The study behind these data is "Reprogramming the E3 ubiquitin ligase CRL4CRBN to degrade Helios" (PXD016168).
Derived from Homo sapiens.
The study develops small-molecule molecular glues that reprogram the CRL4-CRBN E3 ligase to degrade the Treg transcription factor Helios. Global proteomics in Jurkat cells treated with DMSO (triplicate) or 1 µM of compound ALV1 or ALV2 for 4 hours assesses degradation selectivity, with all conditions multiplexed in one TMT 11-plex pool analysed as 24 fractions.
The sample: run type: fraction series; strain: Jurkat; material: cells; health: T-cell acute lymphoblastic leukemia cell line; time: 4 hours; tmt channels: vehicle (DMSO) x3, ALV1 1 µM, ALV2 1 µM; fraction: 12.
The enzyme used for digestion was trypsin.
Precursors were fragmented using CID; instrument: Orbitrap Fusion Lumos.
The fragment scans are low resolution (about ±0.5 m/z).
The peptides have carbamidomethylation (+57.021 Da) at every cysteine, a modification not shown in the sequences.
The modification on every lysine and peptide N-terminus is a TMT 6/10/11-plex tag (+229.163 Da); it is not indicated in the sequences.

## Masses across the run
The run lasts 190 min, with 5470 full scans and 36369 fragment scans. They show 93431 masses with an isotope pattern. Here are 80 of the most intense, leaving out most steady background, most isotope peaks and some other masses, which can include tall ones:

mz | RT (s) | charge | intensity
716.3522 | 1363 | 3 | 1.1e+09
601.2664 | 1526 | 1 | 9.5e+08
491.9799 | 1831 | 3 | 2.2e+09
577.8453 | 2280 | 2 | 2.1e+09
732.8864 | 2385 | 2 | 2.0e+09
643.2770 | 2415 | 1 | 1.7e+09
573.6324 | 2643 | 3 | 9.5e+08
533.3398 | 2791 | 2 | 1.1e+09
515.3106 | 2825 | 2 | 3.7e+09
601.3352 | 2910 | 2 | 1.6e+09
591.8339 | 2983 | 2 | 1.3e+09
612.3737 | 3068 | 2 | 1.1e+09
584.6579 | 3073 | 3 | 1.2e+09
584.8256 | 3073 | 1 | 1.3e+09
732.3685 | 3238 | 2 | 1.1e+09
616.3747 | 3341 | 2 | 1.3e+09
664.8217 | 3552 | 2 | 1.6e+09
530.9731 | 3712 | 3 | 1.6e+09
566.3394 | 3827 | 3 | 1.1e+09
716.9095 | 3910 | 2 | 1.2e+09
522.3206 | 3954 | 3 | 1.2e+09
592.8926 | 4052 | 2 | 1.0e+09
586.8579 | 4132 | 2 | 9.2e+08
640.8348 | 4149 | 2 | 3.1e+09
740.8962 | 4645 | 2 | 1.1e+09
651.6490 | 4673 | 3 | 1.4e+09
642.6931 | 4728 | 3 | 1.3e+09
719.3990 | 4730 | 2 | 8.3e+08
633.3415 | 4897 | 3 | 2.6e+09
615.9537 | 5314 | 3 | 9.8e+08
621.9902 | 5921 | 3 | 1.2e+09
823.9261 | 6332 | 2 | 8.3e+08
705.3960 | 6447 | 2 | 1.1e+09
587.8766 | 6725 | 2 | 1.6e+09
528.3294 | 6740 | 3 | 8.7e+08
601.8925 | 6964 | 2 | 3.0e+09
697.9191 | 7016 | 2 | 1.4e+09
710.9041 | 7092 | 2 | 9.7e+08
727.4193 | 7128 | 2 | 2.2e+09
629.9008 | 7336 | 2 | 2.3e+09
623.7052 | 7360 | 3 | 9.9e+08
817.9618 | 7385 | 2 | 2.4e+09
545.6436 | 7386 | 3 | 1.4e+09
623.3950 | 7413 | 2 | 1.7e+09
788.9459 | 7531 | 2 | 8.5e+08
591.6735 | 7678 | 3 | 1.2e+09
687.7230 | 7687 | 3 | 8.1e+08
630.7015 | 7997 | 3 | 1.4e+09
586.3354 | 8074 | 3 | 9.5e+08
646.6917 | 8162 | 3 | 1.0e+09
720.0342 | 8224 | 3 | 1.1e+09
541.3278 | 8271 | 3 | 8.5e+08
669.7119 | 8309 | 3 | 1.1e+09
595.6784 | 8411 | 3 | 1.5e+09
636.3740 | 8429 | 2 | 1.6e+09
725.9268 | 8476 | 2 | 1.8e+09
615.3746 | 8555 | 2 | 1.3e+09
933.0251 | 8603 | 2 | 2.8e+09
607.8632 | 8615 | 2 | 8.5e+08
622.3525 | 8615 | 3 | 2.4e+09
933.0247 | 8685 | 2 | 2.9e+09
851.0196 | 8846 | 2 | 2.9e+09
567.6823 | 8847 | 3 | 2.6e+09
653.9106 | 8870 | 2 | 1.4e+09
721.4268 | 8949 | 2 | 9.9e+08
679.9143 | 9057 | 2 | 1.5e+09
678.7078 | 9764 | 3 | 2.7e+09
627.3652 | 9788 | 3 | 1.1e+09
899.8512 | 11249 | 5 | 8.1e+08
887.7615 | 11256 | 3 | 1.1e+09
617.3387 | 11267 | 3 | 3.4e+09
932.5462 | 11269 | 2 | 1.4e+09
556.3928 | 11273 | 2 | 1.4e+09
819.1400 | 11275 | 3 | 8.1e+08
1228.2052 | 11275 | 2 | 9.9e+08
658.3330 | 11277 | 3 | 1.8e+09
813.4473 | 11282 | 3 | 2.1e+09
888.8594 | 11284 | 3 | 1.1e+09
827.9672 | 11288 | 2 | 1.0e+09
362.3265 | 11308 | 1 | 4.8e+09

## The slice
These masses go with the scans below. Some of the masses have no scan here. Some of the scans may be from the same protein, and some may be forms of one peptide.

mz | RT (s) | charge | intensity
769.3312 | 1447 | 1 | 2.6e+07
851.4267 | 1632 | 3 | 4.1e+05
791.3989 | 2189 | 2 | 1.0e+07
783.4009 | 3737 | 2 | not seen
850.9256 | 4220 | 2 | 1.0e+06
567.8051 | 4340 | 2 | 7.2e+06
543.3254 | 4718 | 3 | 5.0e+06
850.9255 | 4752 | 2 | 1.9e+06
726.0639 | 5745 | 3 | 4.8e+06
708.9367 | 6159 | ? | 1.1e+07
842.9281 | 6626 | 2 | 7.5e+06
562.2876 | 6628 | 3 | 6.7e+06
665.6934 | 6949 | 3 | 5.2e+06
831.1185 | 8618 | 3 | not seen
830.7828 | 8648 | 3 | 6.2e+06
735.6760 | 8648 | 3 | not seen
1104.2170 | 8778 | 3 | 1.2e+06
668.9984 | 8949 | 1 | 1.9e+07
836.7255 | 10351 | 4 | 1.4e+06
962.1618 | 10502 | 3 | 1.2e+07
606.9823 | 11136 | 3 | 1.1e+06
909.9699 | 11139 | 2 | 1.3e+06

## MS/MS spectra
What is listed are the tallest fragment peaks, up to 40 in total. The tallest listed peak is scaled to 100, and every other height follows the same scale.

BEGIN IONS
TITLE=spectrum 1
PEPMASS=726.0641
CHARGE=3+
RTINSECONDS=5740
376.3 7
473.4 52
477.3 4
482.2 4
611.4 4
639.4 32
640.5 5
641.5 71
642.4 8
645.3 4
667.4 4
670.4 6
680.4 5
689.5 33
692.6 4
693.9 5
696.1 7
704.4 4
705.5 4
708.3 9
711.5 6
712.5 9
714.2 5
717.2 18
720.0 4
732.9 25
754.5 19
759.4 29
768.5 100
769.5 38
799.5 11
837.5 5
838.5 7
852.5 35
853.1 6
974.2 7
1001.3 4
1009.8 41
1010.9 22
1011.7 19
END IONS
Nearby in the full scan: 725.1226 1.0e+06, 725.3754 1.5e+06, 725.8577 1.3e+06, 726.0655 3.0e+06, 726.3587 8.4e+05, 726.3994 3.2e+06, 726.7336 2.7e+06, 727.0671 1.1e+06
ID: unidentified

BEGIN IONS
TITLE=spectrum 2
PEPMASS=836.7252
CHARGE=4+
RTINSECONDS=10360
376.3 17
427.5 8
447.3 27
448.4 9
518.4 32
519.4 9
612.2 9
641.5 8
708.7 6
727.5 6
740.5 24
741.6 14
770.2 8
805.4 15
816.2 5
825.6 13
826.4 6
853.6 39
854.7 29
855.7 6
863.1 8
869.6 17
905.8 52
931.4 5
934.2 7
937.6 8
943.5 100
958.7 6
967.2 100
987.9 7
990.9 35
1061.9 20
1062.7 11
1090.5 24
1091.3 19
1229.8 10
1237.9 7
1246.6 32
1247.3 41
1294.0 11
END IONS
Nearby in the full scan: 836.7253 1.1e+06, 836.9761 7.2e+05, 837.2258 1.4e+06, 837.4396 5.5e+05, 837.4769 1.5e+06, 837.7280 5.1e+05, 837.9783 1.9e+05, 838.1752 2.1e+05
ID: ALAGVVLPSQGPGGASELSSAHQLQQIAAK [90%]
From: Mastermind-like protein 1 (MAML1, Q92585)
Annotation:
376.3	y1+
427.5	b7++
447.3	y2+
448.4	y2+ 13C
518.4	y3+
519.4	y3+ 13C
641.5	b5+
740.5	b6+
770.2	y21+++
825.6	a7+
853.6	b7+
869.6	y6-H2O+
1061.9	y19++
1090.5	y20++
1246.6	y23++

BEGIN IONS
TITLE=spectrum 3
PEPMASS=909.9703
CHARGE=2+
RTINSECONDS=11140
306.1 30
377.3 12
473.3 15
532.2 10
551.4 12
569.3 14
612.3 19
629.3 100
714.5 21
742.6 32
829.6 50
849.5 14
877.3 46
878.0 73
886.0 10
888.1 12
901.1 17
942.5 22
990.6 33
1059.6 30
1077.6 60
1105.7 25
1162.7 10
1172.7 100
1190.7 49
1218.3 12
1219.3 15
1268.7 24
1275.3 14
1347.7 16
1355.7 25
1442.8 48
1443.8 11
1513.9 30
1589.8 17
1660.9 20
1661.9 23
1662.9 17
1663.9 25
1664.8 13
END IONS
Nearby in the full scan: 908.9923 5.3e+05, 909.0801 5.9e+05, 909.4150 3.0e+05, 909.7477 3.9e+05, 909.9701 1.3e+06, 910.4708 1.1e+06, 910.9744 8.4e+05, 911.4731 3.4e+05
ID: FSSYYLSLPPEMR [99%]
From: Asparagine synthetase [glutamine-hydrolyzing] (ASNS, P08243)
Annotation:
306.1	y2+
377.3	b1+
532.2	y4+
551.4	b3+
612.3	y5-NH3+
629.3	y5+
714.5	b4+
742.6	y6+
829.6	y7+
849.5	a5+
877.3	b5+
901.1	precursor-H2O++
942.5	y8+
990.6	b6+
1059.6	b7-H2O+
1077.6	b7+
1105.7	y9+
1162.7	a8+
1172.7	b8-H2O+
1190.7	b8+
1268.7	y10+
1355.7	y11+
1442.8	y12+
1443.8	y12+ 13C
1513.9	b11+

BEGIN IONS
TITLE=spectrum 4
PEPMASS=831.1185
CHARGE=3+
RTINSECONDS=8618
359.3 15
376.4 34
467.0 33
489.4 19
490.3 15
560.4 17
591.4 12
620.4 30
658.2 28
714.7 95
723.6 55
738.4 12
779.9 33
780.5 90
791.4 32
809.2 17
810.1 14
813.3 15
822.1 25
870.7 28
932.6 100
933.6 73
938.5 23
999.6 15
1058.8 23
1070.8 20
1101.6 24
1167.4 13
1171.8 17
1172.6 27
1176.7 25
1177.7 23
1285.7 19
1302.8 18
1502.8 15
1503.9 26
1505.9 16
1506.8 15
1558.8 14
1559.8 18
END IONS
ID: TNTIAMEGEPTAIPSQPFK as its M+1 isotope [60%]
From: Chromodomain-helicase-DNA-binding protein 6 (CHD6, Q8TD26), if the peptide is right
Annotation:
359.3	y1-NH3+
376.4	y1+
467.0	y6++
620.4	y3+
658.2	y10++
714.7	b12-H2O++
723.6	b12++
779.9	b13++
932.6	y6+
933.6	y6+ 13C
1176.7	b9+
1177.7	b9+ 13C
1558.8	b13+

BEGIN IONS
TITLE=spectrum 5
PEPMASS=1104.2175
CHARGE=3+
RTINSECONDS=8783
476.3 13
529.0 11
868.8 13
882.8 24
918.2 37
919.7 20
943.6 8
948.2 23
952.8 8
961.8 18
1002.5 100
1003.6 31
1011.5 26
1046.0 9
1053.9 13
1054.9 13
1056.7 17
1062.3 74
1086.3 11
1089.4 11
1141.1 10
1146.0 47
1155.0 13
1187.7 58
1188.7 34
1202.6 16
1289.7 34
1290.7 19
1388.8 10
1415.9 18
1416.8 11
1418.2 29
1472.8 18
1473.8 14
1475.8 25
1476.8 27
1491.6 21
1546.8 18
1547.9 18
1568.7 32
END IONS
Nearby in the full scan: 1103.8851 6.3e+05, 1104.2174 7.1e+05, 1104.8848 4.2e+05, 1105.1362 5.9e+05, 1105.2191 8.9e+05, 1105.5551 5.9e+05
ID: VFPQAGNLMPMGPGHASVSSLPTNSGQQDR as its M+1 isotope [90%]
From: Mastermind-like protein 1 (MAML1, Q92585)
Annotation:
476.3	b2+
529.0	b8++
882.8	b15++
918.2	b16++
919.7	y18++
943.6	b7+
948.2	y19++
961.8	b17++
1002.5	y9+
1003.6	y9+ 13C
1054.9	b19++
1056.7	b8+
1062.3	y21++
1155.0	b21++
1187.7	b9+
1188.7	b9+ 13C
1202.6	y11+
1289.7	y12+
1290.7	y12+ 13C
1388.8	y13+
1415.9	b11+
1416.8	b11+ 13C
1418.2	y28++
1472.8	b12+
1473.8	b12+ 13C
1475.8	y14+
1476.8	y14+ 13C
1491.6	y29++
1546.8	y15+
1547.9	y15+ 13C
1568.7	b29++

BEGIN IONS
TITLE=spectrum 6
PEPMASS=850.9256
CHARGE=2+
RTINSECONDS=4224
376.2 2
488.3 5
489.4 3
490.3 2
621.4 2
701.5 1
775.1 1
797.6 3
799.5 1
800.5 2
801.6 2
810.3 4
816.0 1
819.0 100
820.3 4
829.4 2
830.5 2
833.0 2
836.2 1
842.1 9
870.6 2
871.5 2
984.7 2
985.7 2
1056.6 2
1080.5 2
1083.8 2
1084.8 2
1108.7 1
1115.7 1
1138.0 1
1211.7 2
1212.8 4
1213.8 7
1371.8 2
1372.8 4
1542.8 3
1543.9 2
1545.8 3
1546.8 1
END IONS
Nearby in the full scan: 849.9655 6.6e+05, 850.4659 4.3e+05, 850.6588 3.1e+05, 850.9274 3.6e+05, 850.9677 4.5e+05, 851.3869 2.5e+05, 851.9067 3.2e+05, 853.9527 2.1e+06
ID: SM[+15.9949]ENIMEMNK [85%]
From: Disks large homolog 1 (DLG1, Q12959)
Annotation:
621.4	y3+
820.3	b5+
842.1	precursor-H2O++
1080.5	b7+

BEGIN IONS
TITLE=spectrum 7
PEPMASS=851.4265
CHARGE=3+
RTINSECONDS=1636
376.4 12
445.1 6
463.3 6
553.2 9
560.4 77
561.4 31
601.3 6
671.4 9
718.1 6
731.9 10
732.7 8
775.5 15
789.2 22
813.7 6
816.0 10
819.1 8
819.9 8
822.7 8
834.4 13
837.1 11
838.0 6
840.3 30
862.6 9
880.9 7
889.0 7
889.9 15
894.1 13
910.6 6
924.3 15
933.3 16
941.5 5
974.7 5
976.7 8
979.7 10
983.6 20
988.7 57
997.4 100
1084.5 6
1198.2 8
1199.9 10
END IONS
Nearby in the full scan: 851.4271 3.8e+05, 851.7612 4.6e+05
ID: RPFEESETEQNNSSQPSK [99%]
From: Leucine-rich repeat-containing protein 42 (LRRC42, Q9Y546)
Annotation:
376.4	y1+
445.1	b5++
463.3	y2+
553.2	b7++
560.4	y3+
561.4	y3+ 13C
671.4	y4-NH3+
731.9	b10++
775.5	y5+
789.2	b11++ or y12++
837.1	b12-H2O++
862.6	y6+
889.9	b13++
924.3	b14-H2O++
933.3	b14++
976.7	y7+
997.4	b15++

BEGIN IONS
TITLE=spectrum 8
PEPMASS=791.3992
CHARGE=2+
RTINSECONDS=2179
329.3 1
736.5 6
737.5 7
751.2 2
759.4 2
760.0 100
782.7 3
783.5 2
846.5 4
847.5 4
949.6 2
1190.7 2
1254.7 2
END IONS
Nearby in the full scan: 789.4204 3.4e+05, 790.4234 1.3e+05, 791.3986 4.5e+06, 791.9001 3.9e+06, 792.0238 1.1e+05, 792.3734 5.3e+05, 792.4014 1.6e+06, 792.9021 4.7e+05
ID: VSM[+15.9949]APDGNGGLYR [60%]
From: UDP-N-acetylhexosamine pyrophosphorylase (UAP1, Q16222), if the peptide is right
Annotation:
329.3	b1+
736.5	y7+
782.7	precursor-H2O++
846.5	b6+

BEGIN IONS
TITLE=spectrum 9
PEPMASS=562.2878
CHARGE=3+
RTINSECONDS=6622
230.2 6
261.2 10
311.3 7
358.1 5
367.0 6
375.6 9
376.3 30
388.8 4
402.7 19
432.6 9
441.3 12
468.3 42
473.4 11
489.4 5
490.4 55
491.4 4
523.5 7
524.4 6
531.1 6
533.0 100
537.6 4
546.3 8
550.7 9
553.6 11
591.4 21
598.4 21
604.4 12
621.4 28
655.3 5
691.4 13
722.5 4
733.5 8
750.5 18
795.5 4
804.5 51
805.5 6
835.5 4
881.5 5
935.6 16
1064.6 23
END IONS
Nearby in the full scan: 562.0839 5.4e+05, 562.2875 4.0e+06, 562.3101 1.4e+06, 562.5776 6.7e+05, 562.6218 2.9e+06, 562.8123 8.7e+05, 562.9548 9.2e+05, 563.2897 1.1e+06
Relative to scan 6, the neutral mass is about 16.00 Da lighter. Shared peaks include scan 6's y3+. Moved by the same mass: scan 6's b5+ to 804.5, b7+ to 1064.6.
ID: SMENIMEMNK [99%]
From: Disks large homolog 1 (DLG1, Q12959)
Annotation:
311.3	y3++
376.3	y1+
402.7	b5++
441.3	y5++
468.3	b6++
473.4	y2-NH3+
490.4	y2+
491.4	y2+ 13C
533.0	b7++
598.4	b8++
604.4	y3-NH3+
621.4	y3+
655.3	b9++
691.4	b4+
733.5	y4-NH3+
750.5	y4+
804.5	b5+
805.5	b5+ 13C
881.5	y5+
935.6	b6+
1064.6	b7+

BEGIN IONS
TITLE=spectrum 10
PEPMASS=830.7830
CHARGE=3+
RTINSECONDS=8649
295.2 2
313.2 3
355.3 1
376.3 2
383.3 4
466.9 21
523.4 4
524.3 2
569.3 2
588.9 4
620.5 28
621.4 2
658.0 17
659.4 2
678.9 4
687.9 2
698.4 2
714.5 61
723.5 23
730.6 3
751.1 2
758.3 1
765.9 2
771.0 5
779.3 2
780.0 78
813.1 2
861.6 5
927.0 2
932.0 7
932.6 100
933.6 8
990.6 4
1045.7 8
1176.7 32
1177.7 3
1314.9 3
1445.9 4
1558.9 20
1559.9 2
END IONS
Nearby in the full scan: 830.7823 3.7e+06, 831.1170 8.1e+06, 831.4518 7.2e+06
ID: TNTIAMEGEPTAIPSQPFK [99%]
From: Chromodomain-helicase-DNA-binding protein 6 (CHD6, Q8TD26)
Annotation:
376.3	y1+
466.9	y6++
588.9	b9++
620.5	y3+
621.4	y3+ 13C
658.0	y10++
659.4	b4+
678.9	b11-H2O++
687.9	b11++
714.5	b12-H2O++
723.5	b12++
771.0	b13-H2O++
780.0	b13++
861.6	b6+
927.0	b16-H2O++
932.6	y6+
933.6	y6+ 13C
990.6	b7+
1045.7	y7+
1176.7	b9+
1177.7	b9+ 13C
1314.9	y10+
1445.9	b12+
1558.9	b13+
1559.9	b13+ 13C

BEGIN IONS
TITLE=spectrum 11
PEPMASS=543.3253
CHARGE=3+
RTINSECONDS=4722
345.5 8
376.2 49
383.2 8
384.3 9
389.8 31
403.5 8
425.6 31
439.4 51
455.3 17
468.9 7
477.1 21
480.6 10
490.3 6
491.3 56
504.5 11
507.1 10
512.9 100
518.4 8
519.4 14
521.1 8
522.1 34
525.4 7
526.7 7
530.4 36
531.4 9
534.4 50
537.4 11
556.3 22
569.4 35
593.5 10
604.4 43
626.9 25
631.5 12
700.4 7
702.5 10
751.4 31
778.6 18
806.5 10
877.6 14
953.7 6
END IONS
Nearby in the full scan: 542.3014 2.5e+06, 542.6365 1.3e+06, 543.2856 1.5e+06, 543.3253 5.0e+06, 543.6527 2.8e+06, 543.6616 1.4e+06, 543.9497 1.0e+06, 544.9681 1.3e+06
ID: HLIGQVM[+15.9949]IDK [99%]
From: tRNA (guanine(37)-N(1))-methyltransferase (TRMT5, Q32P41)
Annotation:
376.2	y1+
389.8	b5++
425.6	y5++
439.4	b6++
491.3	y2+
512.9	b7++
518.4	y7++
537.4	precursor-H2O+++
569.4	b8++
593.5	b3+
604.4	y3+
626.9	b9++
631.5	y9++
751.4	y4+
778.6	b5+
877.6	b6+

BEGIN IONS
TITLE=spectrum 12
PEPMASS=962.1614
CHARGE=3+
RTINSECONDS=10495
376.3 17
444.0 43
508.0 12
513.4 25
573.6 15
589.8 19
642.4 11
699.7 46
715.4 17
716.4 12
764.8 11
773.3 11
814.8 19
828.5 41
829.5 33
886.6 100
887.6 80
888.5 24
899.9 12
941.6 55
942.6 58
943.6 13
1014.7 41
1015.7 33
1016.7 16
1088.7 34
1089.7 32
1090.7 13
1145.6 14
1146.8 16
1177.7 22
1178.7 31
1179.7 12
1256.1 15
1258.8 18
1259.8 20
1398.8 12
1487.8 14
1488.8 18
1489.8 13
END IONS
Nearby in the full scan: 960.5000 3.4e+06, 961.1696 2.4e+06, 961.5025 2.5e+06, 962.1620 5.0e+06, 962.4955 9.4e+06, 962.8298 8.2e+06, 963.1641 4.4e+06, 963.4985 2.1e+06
ID: NQNEIIFGLNDGYYGAPFEHK [99%]
From: UV radiation resistance-associated gene protein (UVRAG, Q9P2Y5)
Annotation:
376.3	y1+
444.0	y5++
508.0	y7++
513.4	y2+
573.6	b8++
642.4	y3+
699.7	y10++
715.4	b4+
773.3	b12++
828.5	b5+
886.6	y5+
941.6	b6+
1014.7	y7+
1015.7	y7+ 13C
1088.7	b7+
1145.6	b8+
1177.7	y8+
1258.8	b9+
1487.8	b11+

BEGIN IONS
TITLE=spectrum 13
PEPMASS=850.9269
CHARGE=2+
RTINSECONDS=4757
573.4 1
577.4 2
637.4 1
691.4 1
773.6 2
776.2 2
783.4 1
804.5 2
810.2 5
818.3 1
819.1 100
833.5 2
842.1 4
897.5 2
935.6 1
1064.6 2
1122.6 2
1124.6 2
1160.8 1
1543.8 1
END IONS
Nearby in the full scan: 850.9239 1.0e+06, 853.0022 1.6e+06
Relative to scan 9, this peptide measures about 16.00 Da heavier. Recurring here: scan 9's b4+, b5+, b6+ and b7+. Shifted by that mass: scan 9's y3+ to 637.4.
ID: SMENIMEM[+15.9949]NK [90%]
From: Disks large homolog 1 (DLG1, Q12959)
Annotation:
577.4	b3+
637.4	y3+
691.4	b4+
804.5	b5+
842.1	precursor-H2O++
935.6	b6+
1064.6	b7+

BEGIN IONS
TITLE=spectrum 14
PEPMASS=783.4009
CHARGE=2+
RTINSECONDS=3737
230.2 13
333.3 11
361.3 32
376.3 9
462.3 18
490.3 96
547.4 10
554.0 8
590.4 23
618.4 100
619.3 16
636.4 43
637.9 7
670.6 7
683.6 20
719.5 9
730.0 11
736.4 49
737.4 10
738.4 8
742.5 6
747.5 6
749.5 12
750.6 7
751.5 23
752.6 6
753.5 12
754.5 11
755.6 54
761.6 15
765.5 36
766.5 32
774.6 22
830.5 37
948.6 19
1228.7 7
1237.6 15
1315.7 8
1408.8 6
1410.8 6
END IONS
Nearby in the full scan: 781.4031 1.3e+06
ID: VSMAPDGNGGLYR [90%]
From: UDP-N-acetylhexosamine pyrophosphorylase (UAP1, Q16222)
Annotation:
490.3	y4-H2O+
547.4	b3+
590.4	a4+
618.4	b4+
619.3	b4+ 13C
736.4	y7+
737.4	y7+ 13C
774.6	precursor-H2O++
830.5	b6+
948.6	y9+
1228.7	b11+
1237.6	y12+

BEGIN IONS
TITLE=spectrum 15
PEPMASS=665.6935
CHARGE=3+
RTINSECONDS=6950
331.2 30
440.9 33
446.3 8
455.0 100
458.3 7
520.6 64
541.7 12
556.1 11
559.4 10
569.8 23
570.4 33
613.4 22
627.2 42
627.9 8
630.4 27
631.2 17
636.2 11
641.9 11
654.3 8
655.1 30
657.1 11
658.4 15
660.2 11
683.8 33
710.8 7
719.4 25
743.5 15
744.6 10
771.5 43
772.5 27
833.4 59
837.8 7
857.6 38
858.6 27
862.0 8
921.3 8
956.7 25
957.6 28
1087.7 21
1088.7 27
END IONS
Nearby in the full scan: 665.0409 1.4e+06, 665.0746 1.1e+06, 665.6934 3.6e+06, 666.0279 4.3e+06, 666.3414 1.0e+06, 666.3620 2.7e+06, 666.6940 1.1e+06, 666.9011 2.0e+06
ID: ENGQLHMVNLALDGVR [99%]
From: Leucine-rich repeat-containing protein 42 (LRRC42, Q9Y546)
Annotation:
331.2	y3+
446.3	y4+
455.0	b6++
520.6	b7++
559.4	y5+
569.8	b8++
627.2	b9++
630.4	y6+
658.4	b4+
683.8	b10++
743.5	y7+
771.5	b5+
772.5	b5+ 13C
833.4	b13++
857.6	y8+
858.6	y8+ 13C
956.7	y9+
1087.7	y10+

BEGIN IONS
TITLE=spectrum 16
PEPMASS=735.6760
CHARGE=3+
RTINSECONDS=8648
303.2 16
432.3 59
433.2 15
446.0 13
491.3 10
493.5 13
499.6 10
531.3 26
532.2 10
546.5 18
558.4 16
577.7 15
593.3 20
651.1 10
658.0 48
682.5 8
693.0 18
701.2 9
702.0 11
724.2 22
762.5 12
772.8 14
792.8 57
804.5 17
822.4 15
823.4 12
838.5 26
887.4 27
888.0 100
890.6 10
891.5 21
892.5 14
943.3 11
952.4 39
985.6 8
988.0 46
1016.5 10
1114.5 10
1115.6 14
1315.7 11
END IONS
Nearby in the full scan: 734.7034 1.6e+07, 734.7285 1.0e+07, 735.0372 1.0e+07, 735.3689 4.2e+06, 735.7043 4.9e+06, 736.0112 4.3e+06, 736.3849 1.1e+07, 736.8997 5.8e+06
ID: EMGQFYEAESCLVEAGR [99%]
From: Up-regulator of cell proliferation (URGCP, Q8TCY9)
Annotation:
303.2	y3+
432.3	y4+
433.2	y4+ 13C
493.5	b6++
531.3	y5+
532.2	y5+ 13C
546.5	y10++
593.3	b8++
658.0	b9++
701.2	b10++
804.5	y7+
822.4	b5+
887.4	b13++
891.5	y8+
892.5	y8+ 13C
952.4	b14++
985.6	b6+
1114.5	b7+

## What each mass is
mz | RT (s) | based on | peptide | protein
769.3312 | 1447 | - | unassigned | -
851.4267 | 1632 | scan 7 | RPFEESETEQNNSSQPSK | LRRC42
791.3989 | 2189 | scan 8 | VSM[+15.9949]APDGNGGLYR (uncertain) | UAP1, if the peptide is right
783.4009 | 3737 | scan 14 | VSMAPDGNGGLYR | UAP1
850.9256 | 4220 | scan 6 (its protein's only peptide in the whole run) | SM[+15.9949]ENIMEMNK | DLG1 (rests on one peptide)
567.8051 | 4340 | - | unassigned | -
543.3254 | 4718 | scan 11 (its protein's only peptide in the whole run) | HLIGQVM[+15.9949]IDK | TRMT5 (rests on one peptide)
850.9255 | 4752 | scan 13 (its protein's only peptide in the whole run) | SMENIMEM[+15.9949]NK | DLG1 (rests on one peptide)
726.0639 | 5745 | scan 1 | unassigned | -
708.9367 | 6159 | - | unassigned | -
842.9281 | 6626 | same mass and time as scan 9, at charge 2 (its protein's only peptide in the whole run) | SMENIMEMNK | DLG1 (rests on one peptide)
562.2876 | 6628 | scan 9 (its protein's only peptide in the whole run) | SMENIMEMNK | DLG1 (rests on one peptide)
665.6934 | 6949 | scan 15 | ENGQLHMVNLALDGVR | LRRC42
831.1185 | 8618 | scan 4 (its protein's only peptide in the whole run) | TNTIAMEGEPTAIPSQPFK as its M+1 isotope (uncertain) | CHD6, if the peptide is right (rests on one peptide)
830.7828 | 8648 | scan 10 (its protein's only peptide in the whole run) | TNTIAMEGEPTAIPSQPFK | CHD6 (rests on one peptide)
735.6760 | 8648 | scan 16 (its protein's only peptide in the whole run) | EMGQFYEAESCLVEAGR | URGCP (rests on one peptide)
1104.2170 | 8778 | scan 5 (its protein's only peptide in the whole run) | VFPQAGNLMPMGPGHASVSSLPTNSGQQDR as its M+1 isotope | MAML1 (rests on one peptide)
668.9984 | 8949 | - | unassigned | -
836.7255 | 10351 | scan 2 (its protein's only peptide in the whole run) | ALAGVVLPSQGPGGASELSSAHQLQQIAAK | MAML1 (rests on one peptide)
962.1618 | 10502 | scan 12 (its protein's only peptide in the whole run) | NQNEIIFGLNDGYYGAPFEHK | UVRAG (rests on one peptide)
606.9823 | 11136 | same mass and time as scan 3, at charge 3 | FSSYYLSLPPEMR | ASNS
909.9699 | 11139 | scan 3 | FSSYYLSLPPEMR | ASNS

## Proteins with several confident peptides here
- Scans 2 and 5: 2 peptides of Mastermind-like protein 1 (MAML1, Q92585). These scans cover residues 376-405 and 711-740 of its 1016 residues.
- Scans 7 and 15: 2 peptides of Leucine-rich repeat-containing protein 42 (LRRC42, Q9Y546). These scans cover residues 20-35 and 394-411 of its 428 residues.